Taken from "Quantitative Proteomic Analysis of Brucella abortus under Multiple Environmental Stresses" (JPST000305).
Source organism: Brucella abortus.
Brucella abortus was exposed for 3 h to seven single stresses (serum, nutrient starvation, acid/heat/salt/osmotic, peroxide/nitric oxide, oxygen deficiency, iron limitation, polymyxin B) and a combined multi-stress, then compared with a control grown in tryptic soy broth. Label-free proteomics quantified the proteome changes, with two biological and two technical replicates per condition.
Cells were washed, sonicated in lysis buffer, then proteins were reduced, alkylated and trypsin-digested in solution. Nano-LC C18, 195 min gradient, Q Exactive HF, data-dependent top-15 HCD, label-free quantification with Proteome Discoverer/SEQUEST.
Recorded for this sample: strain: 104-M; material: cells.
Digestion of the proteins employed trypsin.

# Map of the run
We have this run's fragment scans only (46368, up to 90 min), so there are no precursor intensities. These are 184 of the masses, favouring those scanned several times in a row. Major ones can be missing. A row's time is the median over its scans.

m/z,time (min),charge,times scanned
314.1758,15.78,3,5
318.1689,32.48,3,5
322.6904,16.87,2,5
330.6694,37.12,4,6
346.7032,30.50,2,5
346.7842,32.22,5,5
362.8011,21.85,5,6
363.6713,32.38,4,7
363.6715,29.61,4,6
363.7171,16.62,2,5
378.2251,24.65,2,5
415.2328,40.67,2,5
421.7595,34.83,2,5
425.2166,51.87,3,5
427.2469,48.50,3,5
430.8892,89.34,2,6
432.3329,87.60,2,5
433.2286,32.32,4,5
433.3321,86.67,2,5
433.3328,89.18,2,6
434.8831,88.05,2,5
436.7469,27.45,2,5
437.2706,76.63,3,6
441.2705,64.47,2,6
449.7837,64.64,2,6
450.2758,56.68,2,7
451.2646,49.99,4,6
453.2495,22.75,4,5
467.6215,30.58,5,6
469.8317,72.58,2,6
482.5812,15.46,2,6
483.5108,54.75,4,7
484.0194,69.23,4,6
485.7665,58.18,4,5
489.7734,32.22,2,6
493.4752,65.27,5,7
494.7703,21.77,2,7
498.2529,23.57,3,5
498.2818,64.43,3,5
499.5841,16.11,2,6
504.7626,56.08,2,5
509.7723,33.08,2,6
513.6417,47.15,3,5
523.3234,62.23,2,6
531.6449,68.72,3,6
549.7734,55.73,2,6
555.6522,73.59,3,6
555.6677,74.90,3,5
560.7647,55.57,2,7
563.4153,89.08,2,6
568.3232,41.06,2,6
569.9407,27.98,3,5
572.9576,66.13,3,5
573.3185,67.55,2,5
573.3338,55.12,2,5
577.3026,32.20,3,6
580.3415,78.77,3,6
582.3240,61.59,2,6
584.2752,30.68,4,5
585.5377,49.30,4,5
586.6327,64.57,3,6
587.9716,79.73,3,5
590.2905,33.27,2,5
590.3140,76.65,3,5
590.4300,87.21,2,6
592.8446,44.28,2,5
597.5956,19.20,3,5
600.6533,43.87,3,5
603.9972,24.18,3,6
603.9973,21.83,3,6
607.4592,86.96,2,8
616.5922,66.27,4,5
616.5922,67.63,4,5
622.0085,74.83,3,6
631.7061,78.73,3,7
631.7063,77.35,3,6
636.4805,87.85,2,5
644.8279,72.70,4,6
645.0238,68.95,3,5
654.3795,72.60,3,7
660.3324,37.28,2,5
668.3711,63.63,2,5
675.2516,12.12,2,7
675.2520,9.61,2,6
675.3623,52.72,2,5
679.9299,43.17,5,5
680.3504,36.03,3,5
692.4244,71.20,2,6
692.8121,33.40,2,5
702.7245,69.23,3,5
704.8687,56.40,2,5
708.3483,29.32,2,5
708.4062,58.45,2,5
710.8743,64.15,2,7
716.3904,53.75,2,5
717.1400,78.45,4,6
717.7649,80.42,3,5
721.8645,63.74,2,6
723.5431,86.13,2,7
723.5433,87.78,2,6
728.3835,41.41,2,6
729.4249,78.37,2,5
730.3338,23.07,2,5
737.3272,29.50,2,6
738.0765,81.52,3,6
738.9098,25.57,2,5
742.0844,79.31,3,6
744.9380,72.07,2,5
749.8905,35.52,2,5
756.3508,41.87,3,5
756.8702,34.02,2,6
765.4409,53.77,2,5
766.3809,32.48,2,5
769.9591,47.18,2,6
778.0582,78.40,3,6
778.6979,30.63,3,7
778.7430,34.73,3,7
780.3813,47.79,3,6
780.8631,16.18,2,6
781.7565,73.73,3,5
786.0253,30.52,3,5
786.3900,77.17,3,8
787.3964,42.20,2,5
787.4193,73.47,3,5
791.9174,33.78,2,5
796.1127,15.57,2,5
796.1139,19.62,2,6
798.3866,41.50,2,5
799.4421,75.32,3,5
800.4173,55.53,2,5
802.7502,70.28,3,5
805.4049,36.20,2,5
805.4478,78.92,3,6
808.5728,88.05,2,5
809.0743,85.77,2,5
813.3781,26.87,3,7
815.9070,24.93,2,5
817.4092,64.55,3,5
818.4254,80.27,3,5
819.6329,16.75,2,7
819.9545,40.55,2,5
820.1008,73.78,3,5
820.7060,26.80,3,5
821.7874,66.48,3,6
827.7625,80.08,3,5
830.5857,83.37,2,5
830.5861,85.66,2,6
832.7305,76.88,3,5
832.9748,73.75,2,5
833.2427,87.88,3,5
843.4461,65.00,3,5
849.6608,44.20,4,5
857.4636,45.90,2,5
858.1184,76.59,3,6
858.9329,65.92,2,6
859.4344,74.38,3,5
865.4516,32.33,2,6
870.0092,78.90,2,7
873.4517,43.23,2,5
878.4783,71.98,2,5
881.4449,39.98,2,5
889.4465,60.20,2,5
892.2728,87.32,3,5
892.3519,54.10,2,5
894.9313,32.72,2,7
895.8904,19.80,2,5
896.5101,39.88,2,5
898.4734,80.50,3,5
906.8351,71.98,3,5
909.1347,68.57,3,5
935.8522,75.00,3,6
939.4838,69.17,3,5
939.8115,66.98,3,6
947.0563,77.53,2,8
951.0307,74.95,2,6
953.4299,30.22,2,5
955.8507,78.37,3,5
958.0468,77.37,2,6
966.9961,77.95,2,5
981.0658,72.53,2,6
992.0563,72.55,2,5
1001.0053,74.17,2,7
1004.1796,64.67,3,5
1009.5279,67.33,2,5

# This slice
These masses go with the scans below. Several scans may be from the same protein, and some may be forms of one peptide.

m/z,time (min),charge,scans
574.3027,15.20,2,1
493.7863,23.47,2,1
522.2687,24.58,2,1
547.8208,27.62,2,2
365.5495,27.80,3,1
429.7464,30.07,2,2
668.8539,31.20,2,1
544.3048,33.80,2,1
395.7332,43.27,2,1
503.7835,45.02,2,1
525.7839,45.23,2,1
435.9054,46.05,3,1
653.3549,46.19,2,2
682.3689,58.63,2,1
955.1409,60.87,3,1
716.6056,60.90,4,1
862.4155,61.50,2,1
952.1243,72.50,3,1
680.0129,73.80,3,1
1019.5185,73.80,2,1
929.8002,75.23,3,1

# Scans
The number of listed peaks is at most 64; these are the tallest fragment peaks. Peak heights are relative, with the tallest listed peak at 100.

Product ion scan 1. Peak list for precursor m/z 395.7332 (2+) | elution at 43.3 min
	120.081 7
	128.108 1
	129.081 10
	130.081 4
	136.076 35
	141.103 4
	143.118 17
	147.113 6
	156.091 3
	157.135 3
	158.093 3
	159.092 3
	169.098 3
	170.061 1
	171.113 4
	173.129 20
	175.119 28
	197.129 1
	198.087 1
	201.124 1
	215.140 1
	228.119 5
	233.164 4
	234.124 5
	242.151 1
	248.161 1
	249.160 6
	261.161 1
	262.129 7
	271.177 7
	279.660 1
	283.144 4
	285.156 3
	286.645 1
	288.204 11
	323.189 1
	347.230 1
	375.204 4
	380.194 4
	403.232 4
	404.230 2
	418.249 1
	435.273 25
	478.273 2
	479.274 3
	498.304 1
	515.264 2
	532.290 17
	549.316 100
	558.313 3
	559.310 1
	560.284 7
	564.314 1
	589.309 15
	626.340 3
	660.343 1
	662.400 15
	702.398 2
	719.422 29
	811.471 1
Candidate sequences:
- AGINFIR: high
From: Tryptophan synthase alpha chain (trpA, Q57AF2)
Fragment assignments:
y4	549.316
y6	719.422
y1	175.119
y3	435.273
GI-CO internal	143.118
y4-NH3	532.290
y5	662.400
y2	288.204
y2-NH3	271.177
Imm-F	120.081
INF internal	375.204
FI-CO internal	233.164
GI internal	171.113
GIN internal	285.156
y1-NH3	158.093
y6-NH3	702.398
y3-NH3	418.249
FI internal	261.161
y5-NH3^2+	323.189
b3	242.151

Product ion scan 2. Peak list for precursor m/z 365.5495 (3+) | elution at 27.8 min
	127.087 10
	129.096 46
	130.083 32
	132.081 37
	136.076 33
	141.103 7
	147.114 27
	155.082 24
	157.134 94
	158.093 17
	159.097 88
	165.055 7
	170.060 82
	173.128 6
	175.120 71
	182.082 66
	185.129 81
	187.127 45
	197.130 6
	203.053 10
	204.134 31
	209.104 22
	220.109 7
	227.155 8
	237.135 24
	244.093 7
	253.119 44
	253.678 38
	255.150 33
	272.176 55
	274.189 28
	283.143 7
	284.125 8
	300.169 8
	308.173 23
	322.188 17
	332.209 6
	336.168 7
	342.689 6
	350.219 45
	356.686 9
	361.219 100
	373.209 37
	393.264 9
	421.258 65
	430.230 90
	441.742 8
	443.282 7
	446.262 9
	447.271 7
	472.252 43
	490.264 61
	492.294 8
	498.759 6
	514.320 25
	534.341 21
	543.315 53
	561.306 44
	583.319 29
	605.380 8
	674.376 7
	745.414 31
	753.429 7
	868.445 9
Candidate sequences:
- LVHALAESVR: high
From: Tryptophan synthase alpha chain (trpA, Q57AF2)
Fragment assignments:
y3	361.219
y1	175.120
b4	421.258
y4	490.264
b3	350.219
y5	561.306
y4-H2O	472.252
y7^2+	373.209
y7	745.414
y2	274.189
VHA internal	308.173
b5	534.341
HAL internal	322.188
y1-NH3	158.093
a4	393.264
b6	605.380
y8^2+	441.742
y6	674.376
b3-H2O	332.209

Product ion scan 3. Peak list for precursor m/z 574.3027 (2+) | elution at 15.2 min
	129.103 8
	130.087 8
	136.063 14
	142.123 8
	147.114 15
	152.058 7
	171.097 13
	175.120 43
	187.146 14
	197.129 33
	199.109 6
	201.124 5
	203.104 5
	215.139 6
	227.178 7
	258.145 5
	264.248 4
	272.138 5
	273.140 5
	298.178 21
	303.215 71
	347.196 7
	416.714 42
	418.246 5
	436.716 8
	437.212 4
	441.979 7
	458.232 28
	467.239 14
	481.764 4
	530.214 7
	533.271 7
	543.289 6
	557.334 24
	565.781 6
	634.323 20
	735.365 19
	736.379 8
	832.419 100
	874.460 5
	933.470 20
Candidate sequences:
- LTTPTTDDKR: high
From: Tryptophan synthase alpha chain (trpA, Q57AF2)
Fragment assignments:
y7	832.419
y2	303.215
y1	175.120
y7^2+	416.714
b2-H2O	197.129
y8-H2O^2+	458.232
b3-H2O	298.178
y5	634.323
y8	933.470
y6	735.365
y8^2+	467.239
a2	187.146
PTTDD internal	530.214
y4	533.271
TP internal	199.109
b2	215.139
TT internal	203.104
y3	418.246

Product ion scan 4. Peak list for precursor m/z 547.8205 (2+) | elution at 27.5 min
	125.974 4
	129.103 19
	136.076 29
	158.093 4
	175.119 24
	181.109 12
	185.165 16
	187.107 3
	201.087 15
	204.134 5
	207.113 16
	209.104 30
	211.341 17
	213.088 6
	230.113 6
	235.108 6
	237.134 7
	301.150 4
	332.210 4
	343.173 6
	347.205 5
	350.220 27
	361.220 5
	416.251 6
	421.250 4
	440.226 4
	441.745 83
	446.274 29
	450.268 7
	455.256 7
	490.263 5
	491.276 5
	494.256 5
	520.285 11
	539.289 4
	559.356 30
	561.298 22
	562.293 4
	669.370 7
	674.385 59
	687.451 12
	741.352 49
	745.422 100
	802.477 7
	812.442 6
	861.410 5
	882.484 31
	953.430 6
Same neutral mass as scan 2, in a different charge state and at about the same time. The peaks in common include that scan's b3, y1, y3, y4, y5, y6, y7 and y8^2+.
Candidate sequences:
- LVHALAESVR: high
From: Tryptophan synthase alpha chain (trpA, Q57AF2)
Fragment assignments:
y7	745.422
y8^2+	441.745
y6	674.385
y8	882.484
HA internal	209.104
b3	350.220
y1	175.119
y5	561.298
a2	185.165
AE internal	201.087
HA-CO internal	181.109
VH internal	237.134
y3	361.220
y4	490.263
y9^2+	491.276
b3-H2O	332.210
y1-NH3	158.093
SV internal	187.107
Looks chimeric with: RGEPVSDPDKIVTAR, 3+, precursor 547.30. Ions: b3 343.173, y3 347.205, b4 440.226, y4 446.274, y5 559.356, y6 687.451, b7 741.352, y7 802.477, b9 953.430

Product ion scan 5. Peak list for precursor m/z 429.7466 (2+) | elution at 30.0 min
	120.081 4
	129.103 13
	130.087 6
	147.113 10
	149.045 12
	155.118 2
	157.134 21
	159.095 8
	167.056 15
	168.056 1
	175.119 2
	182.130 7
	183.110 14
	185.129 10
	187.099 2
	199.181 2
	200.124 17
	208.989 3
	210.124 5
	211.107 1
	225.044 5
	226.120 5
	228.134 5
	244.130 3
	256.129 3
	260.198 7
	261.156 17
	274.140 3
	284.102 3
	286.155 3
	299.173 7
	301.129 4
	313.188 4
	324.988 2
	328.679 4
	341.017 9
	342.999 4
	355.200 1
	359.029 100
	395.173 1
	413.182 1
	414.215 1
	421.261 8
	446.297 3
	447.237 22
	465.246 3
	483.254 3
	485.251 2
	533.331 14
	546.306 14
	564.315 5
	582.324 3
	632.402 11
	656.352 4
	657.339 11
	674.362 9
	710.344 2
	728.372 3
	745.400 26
Candidate sequences:
- IAQVWNK: high
From: thioredoxin-dependent peroxiredoxin (bcp, Q57DI7)
Fragment assignments:
y6	745.400
y3	447.237
a2	157.134
y2	261.156
y4	546.306
y1-H2O	129.103
y5-NH3	657.339
b2	185.129
y1	147.113
y5	674.362
Imm-W	159.095
AQV internal	299.173
y1-NH3	130.087
b3	313.188
y2-NH3	244.130
y6-NH3	728.372
AQVW internal	485.251
QVW internal	414.215

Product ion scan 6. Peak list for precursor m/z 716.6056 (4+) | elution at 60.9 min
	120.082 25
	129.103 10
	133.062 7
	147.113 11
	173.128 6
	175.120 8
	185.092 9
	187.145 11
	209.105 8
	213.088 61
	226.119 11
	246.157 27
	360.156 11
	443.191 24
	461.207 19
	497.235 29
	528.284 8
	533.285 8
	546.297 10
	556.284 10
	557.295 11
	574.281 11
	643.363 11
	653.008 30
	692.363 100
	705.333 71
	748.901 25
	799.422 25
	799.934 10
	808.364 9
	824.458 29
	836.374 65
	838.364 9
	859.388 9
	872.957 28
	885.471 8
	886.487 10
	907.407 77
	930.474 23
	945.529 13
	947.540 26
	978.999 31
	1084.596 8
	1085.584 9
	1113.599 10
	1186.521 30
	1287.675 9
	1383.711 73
Candidate sequences:
- AHPQVGDMAPDFTLPSDHGEITLSSLK: high
From: thioredoxin-dependent peroxiredoxin (bcp, Q57DI7)
Fragment assignments:
y13^2+	692.363
b9	907.407
y13	1383.711
b7	705.333
b8	836.374
PD internal	213.088
y18^2+	978.999
y18^3+	653.008
PQVGD internal	497.235
y16^2+	872.957
y9	947.540
Imm-F	120.082
y15^2+	799.422
y14^2+	748.901
y17^2+	930.474
PDFT internal	461.207
y1	147.113
PQ internal	226.119
PDF internal	360.156
y1-H2O	129.103
PS internal	185.092
y10	1084.596
b5	533.285
b2	209.105

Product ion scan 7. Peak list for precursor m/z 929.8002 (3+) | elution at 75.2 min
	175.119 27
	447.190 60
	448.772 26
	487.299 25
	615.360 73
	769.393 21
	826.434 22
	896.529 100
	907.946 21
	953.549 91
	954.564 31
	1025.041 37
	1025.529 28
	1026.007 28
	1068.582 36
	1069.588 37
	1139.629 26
Candidate sequences:
- AGADVIELGMPFSDPM(+15.99)ADGPAIQAAGLR selected as M+1: low
- AGADVIELGM(+15.99)PFSDPMADGPAIQAAGLR selected as M+1: low
Positional isomers that this scan does not fully resolve.
From: Tryptophan synthase alpha chain (trpA, Q57AF2)
Fragment assignments, taking the likeliest candidate:
y9	896.529
y10	953.549
y6	615.360
PFSD internal	447.190
y11 isotope	1069.588
y11	1068.582
y1	175.119
y12	1139.629
y9^2+	448.772
y5	487.299
b9	826.434

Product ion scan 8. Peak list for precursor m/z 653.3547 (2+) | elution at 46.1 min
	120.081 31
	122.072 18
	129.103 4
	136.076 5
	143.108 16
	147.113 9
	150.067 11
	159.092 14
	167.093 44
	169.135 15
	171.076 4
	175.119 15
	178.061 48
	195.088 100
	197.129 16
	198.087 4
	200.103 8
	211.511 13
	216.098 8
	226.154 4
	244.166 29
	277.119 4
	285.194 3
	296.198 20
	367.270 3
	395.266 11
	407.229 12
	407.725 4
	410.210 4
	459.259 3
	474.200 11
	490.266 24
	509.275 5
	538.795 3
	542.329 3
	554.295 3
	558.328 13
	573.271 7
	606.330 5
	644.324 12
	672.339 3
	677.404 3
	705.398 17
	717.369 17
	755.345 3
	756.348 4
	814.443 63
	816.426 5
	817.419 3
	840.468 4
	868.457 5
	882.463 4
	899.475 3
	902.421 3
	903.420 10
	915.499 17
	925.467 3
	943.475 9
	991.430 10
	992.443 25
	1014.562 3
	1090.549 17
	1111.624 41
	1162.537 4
Candidate sequences:
- GHPVVVYFYPK: high
From: thioredoxin-dependent peroxiredoxin (bcp, Q57DI7)
Fragment assignments:
b2	195.088
a2	167.093
y9	1111.624
Imm-F	120.081
y2	244.166
PVV internal	296.198
y5	717.369
PVVVYF internal	705.398
y7	915.499
PVVVY internal	558.328
y3	407.229
PVVV internal	395.266
YFY internal	474.200
y1	147.113
VYFY internal	573.271
Imm-Y	136.076
VVYF internal	509.275
y6	816.426
y1-H2O	129.103
y2-H2O	226.154
VYF internal	410.210
b8	899.475
y4	554.295
y8	1014.562

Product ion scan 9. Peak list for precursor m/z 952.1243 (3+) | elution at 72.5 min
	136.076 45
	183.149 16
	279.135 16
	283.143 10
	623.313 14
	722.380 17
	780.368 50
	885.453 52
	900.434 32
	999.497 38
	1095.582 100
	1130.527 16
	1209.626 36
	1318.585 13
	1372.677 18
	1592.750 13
Candidate sequences:
- KEDDTTPIVMMGYYNPIYVYGVER selected as M+1: fairly high
From: Tryptophan synthase alpha chain (trpA, Q57AF2)
Fragment assignments:
y9	1095.582
y7	885.453
Imm-Y	136.076
b9	999.497
y10	1209.626
b8	900.434
y11	1372.677
y6	722.380
b10	1130.527
y5	623.313
b12	1318.585
y13	1592.750

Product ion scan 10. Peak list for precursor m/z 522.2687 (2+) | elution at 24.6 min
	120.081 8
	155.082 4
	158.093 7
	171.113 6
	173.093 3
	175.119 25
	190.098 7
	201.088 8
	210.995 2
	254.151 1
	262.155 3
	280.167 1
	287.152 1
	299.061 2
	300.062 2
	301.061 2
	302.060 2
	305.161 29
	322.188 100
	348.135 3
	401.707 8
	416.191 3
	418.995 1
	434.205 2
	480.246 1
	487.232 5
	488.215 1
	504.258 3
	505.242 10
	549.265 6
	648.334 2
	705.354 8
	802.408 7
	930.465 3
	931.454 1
Candidate sequences: no reliable match

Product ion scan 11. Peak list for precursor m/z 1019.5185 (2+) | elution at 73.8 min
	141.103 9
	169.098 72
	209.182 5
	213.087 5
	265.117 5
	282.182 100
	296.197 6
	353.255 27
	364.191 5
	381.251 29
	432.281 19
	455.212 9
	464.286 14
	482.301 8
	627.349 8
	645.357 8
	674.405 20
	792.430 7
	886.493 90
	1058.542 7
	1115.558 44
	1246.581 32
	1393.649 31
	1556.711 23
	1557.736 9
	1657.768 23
Candidate sequences:
- PALVTYFMGGDPDLETALK: high
From: Tryptophan synthase alpha chain (trpA, Q57AF2)
Fragment assignments:
b3	282.182
y8	886.493
b2	169.098
y11	1115.558
y12	1246.581
y13	1393.649
b4	381.251
a4	353.255
y14	1556.711
y15	1657.768
y6	674.405
y4	432.281
b5-H2O	464.286
a2	141.103
PDLE internal	455.212
b5	482.301
b6	645.357
b6-H2O	627.349
y10	1058.542
b7	792.430
TY internal	265.117
DP internal	213.087

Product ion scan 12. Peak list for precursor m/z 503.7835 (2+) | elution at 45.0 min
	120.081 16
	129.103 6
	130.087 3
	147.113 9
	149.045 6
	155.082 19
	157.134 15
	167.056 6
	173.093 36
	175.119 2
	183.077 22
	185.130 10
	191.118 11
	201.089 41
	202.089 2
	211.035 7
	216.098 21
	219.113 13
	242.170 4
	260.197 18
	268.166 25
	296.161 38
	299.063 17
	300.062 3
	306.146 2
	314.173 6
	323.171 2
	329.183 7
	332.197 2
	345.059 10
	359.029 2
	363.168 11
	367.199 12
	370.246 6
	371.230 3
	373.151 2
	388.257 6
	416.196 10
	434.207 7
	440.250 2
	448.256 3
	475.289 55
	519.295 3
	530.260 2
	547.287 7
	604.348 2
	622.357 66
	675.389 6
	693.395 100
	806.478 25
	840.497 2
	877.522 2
Candidate sequences:
- EAIAFSQLK: high
From: thioredoxin-dependent peroxiredoxin (bcp, Q57DI7)
Fragment assignments:
y6	693.395
y5	622.357
y4	475.289
b2	201.089
b3-H2O	296.161
a2	173.093
y7	806.478
b2-H2O	183.077
SQ internal	216.098
y2	260.197
Imm-F	120.081
AI-CO internal	157.134
AF internal	219.113
b4-H2O	367.199
AF-CO internal	191.118
FSQ internal	363.168
AI internal	185.130
y1	147.113
AFSQ internal	434.207
SQL internal	329.183
y3	388.257
y1-H2O	129.103
y6-H2O	675.389
b3	314.173
y3-H2O	370.246
y1-NH3	130.087
y3-NH3	371.230
y8	877.522
IAF internal	332.197
AFS internal	306.146
y5-H2O	604.348

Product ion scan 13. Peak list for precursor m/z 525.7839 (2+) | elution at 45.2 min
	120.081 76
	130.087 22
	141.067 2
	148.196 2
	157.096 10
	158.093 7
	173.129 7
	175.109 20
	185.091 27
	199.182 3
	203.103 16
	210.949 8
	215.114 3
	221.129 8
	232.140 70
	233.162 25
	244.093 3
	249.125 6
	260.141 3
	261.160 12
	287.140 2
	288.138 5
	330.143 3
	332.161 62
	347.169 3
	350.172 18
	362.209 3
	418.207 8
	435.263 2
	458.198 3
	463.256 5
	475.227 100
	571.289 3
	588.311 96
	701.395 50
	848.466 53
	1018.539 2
Candidate sequences:
- TTFLIGADGR: high
From: thioredoxin-dependent peroxiredoxin (bcp, Q57DI7)
Fragment assignments:
y5	475.227
y6	588.311
Imm-F	120.081
y2	232.140
b3-H2O	332.161
y8	848.466
y7	701.395
b2-H2O	185.091
a2	175.109
b3	350.172
b2	203.103
FL internal	261.160
TF-CO internal	221.129
y4	418.207
y1-NH3	158.093
TF internal	249.125
b4	463.256
y5-NH3	458.198
y2-NH3	215.114
TFL internal	362.209
y3	347.169
y3-NH3	330.143
GAD internal	244.093
y6-NH3	571.289
a4	435.263

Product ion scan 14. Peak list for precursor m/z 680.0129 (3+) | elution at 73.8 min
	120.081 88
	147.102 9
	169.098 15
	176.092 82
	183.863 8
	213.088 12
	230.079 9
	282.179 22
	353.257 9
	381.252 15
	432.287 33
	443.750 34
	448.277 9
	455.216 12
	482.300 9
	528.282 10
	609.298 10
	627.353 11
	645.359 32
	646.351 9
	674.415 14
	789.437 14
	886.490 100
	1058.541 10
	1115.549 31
Same neutral mass as scan 11, at another charge and at about the same time. Recurring here: scan 11's b4, b5, b6, y4, y6, y8, y10 and y11.
Candidate sequences:
- PALVTYFMGGDPDLETALK: high
From: Tryptophan synthase alpha chain (trpA, Q57AF2)
Fragment assignments:
y8	886.490
Imm-F	120.081
y8^2+	443.750
y4	432.287
b6	645.359
y11	1115.549
b3	282.179
b2	169.098
b4	381.252
y7	789.437
y6	674.415
DP internal	213.088
PDLE internal	455.216
b6-H2O	627.353
y10	1058.541
b5	482.300
GGD internal	230.079
a4	353.257

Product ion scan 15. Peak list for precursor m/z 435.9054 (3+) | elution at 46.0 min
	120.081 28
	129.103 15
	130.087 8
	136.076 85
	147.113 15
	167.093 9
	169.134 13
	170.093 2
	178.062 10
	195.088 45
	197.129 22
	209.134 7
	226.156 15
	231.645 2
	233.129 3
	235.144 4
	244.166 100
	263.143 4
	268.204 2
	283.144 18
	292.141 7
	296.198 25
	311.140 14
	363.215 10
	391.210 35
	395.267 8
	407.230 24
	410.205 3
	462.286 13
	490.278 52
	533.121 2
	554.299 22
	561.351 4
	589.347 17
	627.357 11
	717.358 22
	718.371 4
Same neutral mass as scan 8, in a different charge state and at about the same time. The peaks in common include that scan's b2, y1, y2, y3, y4 and y5.
Candidate sequences:
- GHPVVVYFYPK: high
From: thioredoxin-dependent peroxiredoxin (bcp, Q57DI7)
Fragment assignments:
y2	244.166
Imm-Y	136.076
b5	490.278
b2	195.088
b4	391.210
Imm-F	120.081
PVV internal	296.198
y3	407.230
y4	554.299
PV internal	197.129
y5	717.358
YF-CO internal	283.144
b6	589.347
y1-H2O	129.103
y1	147.113
y2-H2O	226.156
YF internal	311.140
PV-CO internal	169.134
a5	462.286
a4	363.215
a2	167.093
y1-NH3	130.087
PVVV internal	395.267
b3	292.141
a6	561.351
VYF internal	410.205

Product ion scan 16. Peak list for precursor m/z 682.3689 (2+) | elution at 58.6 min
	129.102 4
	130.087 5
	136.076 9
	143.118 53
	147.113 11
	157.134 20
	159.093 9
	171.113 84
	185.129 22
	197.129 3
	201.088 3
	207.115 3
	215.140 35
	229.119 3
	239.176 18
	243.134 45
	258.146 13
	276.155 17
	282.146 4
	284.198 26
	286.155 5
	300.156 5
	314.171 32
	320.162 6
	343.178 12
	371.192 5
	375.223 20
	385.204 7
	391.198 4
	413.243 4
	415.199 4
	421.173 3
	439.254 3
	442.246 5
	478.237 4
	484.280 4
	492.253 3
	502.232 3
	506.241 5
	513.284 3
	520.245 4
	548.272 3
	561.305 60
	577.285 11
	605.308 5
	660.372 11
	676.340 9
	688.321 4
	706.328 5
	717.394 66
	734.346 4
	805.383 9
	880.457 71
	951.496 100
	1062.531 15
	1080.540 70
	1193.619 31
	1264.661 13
Candidate sequences:
- VALEAYGVWVEK: high
From: thioredoxin-dependent peroxiredoxin (bcp, Q57DI7)
Fragment assignments:
y8	951.496
b2	171.113
y7	880.457
y9	1080.540
y6	717.394
y4	561.305
a2	143.118
LE internal	243.134
LE-CO internal	215.140
ALE internal	314.171
y10	1193.619
b3	284.198
AL internal	185.129
AL-CO internal	157.134
y3	375.223
y2	276.155
y9-H2O	1062.531
y2-H2O	258.146
y11	1264.661
GVW internal	343.178
y5	660.372
y1	147.113
Imm-Y	136.076
Imm-W	159.093
YGV internal	320.162
YGVW internal	506.241
y1-NH3	130.087
GVWV internal	442.246
VW internal	286.155
b4	413.243
y1-H2O	129.102
WVE internal	415.199
AYGV internal	391.198
b5	484.280
VE internal	229.119
EA internal	201.088
EAYG internal	421.173

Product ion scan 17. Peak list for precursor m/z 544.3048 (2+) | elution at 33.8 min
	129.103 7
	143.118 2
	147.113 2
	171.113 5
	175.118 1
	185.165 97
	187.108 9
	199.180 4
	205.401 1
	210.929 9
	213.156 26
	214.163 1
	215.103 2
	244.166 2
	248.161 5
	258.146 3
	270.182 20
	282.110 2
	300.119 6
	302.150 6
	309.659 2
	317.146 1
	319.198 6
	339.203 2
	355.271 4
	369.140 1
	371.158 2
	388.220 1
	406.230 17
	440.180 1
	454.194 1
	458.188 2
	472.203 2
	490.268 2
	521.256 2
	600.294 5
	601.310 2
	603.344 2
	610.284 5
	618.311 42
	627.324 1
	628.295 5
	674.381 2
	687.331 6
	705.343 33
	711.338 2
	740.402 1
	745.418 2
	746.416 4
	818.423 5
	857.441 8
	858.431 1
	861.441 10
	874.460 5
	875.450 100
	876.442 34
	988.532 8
Candidate sequences:
- VIGLSPDSATK: high
From: thioredoxin-dependent peroxiredoxin (bcp, Q57DI7)
Fragment assignments:
y9	875.450
a2	185.165
y6	618.311
y7	705.343
b3	270.182
y4	406.230
y10	988.532
y9-H2O	857.441
y1-H2O	129.103
SPD internal	300.119
y7-H2O	687.331
y3	319.198
y6-H2O	600.294
y8	818.423
IG internal	171.113
y2	248.161
GLS internal	258.146
IG-CO internal	143.118
y5	521.256
PDSAT internal	472.203
PDSA internal	371.158
y1	147.113
y6^2+	309.659
SPD-H2O internal	282.110
y4-H2O	388.220
Looks chimeric with: DVEAALASGGAK, 2+, precursor 544.78. Ions: b2 215.103, y7 603.344, y8 674.381, y9 745.418, y10 874.460

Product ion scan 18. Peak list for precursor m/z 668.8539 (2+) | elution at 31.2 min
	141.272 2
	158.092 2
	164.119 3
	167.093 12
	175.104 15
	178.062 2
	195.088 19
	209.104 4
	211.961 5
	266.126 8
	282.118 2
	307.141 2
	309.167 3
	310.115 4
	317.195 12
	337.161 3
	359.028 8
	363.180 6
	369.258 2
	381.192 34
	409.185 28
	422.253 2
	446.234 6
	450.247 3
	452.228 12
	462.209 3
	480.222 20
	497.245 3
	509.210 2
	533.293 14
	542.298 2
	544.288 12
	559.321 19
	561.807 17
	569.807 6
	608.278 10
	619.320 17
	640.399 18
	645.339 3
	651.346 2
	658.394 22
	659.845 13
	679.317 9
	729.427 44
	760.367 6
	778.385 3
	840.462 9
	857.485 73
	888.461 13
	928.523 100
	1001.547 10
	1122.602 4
Candidate sequences:
- VDGHAQAVLEAAR: high
From: thioredoxin-dependent peroxiredoxin (bcp, Q57DI7)
Fragment assignments:
y9	928.523
y8	857.485
y7	729.427
a4	381.192
b4	409.185
y6	658.394
b5	480.222
GH internal	195.088
y5	559.321
y12^2+	619.320
y11^2+	561.807
y10^2+	533.293
prec-H2O^2+	659.845
y3	317.195
GH-CO internal	167.093
a5	452.228
b6	608.278
y8-NH3	840.462
b7	679.317
GHA internal	266.126
y4	446.234
b8-H2O	760.367
y11	1122.602
HA internal	209.104
DGH internal	310.115
HAQ internal	337.161
b5-H2O	462.209
b8	778.385
y1-NH3	158.092
y5-NH3	542.298

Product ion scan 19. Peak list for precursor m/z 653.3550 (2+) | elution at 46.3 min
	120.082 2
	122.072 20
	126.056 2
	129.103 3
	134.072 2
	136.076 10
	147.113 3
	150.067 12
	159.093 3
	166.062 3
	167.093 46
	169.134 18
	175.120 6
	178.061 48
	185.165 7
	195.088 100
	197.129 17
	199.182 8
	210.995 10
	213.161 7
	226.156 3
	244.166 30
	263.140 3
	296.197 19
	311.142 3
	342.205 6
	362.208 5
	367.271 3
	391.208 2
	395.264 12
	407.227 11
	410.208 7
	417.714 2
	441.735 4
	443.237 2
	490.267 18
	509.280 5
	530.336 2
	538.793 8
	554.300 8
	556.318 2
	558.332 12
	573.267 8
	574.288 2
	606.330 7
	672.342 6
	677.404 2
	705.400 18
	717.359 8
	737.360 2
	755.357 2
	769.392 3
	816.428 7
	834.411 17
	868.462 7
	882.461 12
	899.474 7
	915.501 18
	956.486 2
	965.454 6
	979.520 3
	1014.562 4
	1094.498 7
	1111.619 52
The same precursor as scan 8 and at about the same time. The peaks in common include scan 8's y2, y3, y4, y5, y6, y7, y8 and y9.
Candidate sequences:
- GHPVVVYFYPK: high
From: thioredoxin-dependent peroxiredoxin (bcp, Q57DI7)
Fragment assignments:
b2	195.088
y9	1111.619
a2	167.093
y2	244.166
PVV internal	296.197
PVVVYF internal	705.400
b5	490.267
PV-CO internal	169.134
y7	915.501
PV internal	197.129
PVVVY internal	558.332
PVVV internal	395.264
y3	407.227
Imm-Y	136.076
y4	554.300
VYFY internal	573.267
y5	717.359
y6	816.428
VYF internal	410.208
b8	899.474
VVY internal	362.208
y8	1014.562
y2-H2O	226.156
VY internal	263.140
y1	147.113
y1-H2O	129.103
YF internal	311.142
Imm-F	120.082
b4	391.208
y9^2+	556.318

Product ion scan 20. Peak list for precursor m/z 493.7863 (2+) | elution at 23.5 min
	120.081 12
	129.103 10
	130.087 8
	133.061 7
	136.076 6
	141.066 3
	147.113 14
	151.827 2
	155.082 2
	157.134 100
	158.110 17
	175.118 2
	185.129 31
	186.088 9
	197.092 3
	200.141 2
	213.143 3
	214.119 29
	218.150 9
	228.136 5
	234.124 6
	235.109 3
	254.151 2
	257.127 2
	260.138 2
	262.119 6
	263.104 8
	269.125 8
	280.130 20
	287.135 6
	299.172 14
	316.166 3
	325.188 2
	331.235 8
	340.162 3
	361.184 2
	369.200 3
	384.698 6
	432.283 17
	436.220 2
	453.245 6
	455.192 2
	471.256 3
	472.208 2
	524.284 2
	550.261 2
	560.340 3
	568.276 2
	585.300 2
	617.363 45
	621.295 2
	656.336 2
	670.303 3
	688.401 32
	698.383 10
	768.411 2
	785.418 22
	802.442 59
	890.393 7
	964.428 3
Candidate sequences:
- ALNAGQTLAK: high
From: Tryptophan synthase alpha chain (trpA, Q57AF2)
Fragment assignments:
a2	157.134
y8	802.442
y6	617.363
y7	688.401
b2	185.129
y8-NH3	785.418
y4	432.283
y1	147.113
b3	299.172
y1-H2O	129.103
y2	218.150
NA internal	186.088
y3	331.235
GQT-H2O internal	269.125
y1-NH3	130.087
GQT internal	287.135
LN internal	228.136
y5	560.340
AGQ internal	257.127
y2-H2O	200.141
b7	656.336

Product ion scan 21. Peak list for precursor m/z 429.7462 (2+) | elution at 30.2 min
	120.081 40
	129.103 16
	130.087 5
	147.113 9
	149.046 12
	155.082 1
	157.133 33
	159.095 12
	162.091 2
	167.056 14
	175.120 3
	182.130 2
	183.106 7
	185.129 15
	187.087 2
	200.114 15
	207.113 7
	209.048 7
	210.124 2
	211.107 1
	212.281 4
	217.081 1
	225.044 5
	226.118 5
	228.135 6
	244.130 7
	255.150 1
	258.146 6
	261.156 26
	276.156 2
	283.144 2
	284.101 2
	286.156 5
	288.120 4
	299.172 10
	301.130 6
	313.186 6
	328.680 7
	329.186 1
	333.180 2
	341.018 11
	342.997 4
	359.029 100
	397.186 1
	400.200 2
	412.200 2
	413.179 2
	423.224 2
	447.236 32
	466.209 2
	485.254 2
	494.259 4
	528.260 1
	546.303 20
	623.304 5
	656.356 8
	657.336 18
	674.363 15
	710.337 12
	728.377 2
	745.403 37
Same precursor as scan 5 and at about the same time. The peaks in common include that scan's b2, b3, y1, y2, y3, y4, y5 and y6.
Candidate sequences:
- IAQVWNK: high
From: thioredoxin-dependent peroxiredoxin (bcp, Q57DI7)
Fragment assignments:
y6	745.403
a2	157.133
y3	447.236
y2	261.156
y4	546.303
y5-NH3	657.336
y1-H2O	129.103
y5	674.363
b2	185.129
AQV internal	299.172
y1	147.113
y2-NH3	244.130
b3	313.186
y1-NH3	130.087
AQVW internal	485.254
y6-NH3	728.377
VWN internal	400.200
QVWN internal	528.260

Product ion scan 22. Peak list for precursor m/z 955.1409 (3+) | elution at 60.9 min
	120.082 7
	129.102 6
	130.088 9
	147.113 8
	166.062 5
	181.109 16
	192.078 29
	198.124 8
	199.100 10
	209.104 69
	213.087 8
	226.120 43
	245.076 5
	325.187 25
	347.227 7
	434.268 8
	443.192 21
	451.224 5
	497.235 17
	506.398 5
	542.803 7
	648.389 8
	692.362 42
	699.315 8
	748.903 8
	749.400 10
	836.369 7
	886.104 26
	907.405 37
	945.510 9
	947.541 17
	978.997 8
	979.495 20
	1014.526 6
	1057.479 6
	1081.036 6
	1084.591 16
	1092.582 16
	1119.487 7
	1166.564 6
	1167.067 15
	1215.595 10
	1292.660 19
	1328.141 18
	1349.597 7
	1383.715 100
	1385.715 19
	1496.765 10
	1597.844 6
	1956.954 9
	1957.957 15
Same neutral mass as scan 6, at another charge and at about the same time. Shared peaks include that scan's b9, y1, y9, y10, y13, y13^2+, y14^2+ and y18^2+.
Candidate sequences:
- AHPQVGDMAPDFTLPSDHGEITLSSLK: high
From: thioredoxin-dependent peroxiredoxin (bcp, Q57DI7)
Fragment assignments:
y13	1383.715
b2	209.104
PQ internal	226.120
y13^2+	692.362
b9	907.405
PQV internal	325.187
y25^2+	1328.141
y9	947.541
PQVGD internal	497.235
a2	181.109
y10	1084.591
y18 isotope	1957.957
b23^2+	1215.595
y14^2+ isotope	749.400
y18	1956.954
y1-NH3	130.088
y14^2+	748.903
y1	147.113
PQ-CO internal	198.124
y18^2+	978.997
y4	434.268
y6	648.389
PD internal	213.087
y3	347.227
b13-H2O	1349.597
y10^2+	542.803
b8	836.369
b11	1119.487
Imm-F	120.082
y1-H2O	129.102
y15	1597.844
y19^2+	1014.526

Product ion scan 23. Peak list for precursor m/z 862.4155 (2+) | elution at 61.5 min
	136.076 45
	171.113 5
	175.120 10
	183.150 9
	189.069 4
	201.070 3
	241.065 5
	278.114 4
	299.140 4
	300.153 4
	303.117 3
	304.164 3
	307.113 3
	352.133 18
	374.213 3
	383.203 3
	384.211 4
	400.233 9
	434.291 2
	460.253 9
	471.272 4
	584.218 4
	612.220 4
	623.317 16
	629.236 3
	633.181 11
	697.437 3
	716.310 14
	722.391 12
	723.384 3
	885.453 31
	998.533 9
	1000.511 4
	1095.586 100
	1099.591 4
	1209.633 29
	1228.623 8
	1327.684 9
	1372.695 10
Candidate sequences:
- MGYYNPIYVYGVER: high
From: Tryptophan synthase alpha chain (trpA, Q57AF2)
Fragment assignments:
y9	1095.586
Imm-Y	136.076
y7	885.453
y10	1209.633
b3	352.133
y5	623.317
y6	722.391
y11	1372.695
y1	175.120
y8	998.533
y4	460.253
b2	189.069
YN internal	278.114
b5-NH3	612.220
b5	629.236
y2	304.164

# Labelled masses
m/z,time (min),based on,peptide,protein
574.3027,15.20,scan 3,LTTPTTDDKR,trpA
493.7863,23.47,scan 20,ALNAGQTLAK,trpA
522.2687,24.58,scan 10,unassigned,-
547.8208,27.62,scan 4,LVHALAESVR,trpA
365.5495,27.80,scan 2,LVHALAESVR,trpA
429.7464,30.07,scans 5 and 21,IAQVWNK,bcp
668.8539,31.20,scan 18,VDGHAQAVLEAAR,bcp
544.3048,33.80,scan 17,VIGLSPDSATK,bcp
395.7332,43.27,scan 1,AGINFIR,trpA
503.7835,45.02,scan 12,EAIAFSQLK,bcp
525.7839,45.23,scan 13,TTFLIGADGR,bcp
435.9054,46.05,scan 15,GHPVVVYFYPK,bcp
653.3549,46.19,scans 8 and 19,GHPVVVYFYPK,bcp
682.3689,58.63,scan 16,VALEAYGVWVEK,bcp
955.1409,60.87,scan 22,AHPQVGDMAPDFTLPSDHGEITLSSLK,bcp
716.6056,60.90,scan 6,AHPQVGDMAPDFTLPSDHGEITLSSLK,bcp
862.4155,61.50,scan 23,MGYYNPIYVYGVER,trpA
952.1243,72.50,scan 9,KEDDTTPIVMMGYYNPIYVYGVER selected as M+1,trpA
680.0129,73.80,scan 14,PALVTYFMGGDPDLETALK,trpA
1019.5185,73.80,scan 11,PALVTYFMGGDPDLETALK,trpA
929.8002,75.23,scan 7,AGADVIELGMPFSDPM(+15.99)ADGPAIQAAGLR selected as M+1 (site uncertain),trpA

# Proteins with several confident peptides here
- Scans 1, 2, 3, 4, 7, 9, 11, 14, 20 and 23: 8 peptides of Tryptophan synthase alpha chain (trpA, Q57AF2). These scans cover residues 18-36, 44-81, 91-114, 147-163 and 262-271 of its 279 residues.
- Scans 5, 6, 8, 12, 13, 15, 16, 17, 18, 19, 21 and 22: 8 peptides of thioredoxin-dependent peroxiredoxin (bcp, Q57DI7). These scans cover residues 2-39, 48-56, 66-76, 97-108, 121-137 and 140-152 of its 154 residues.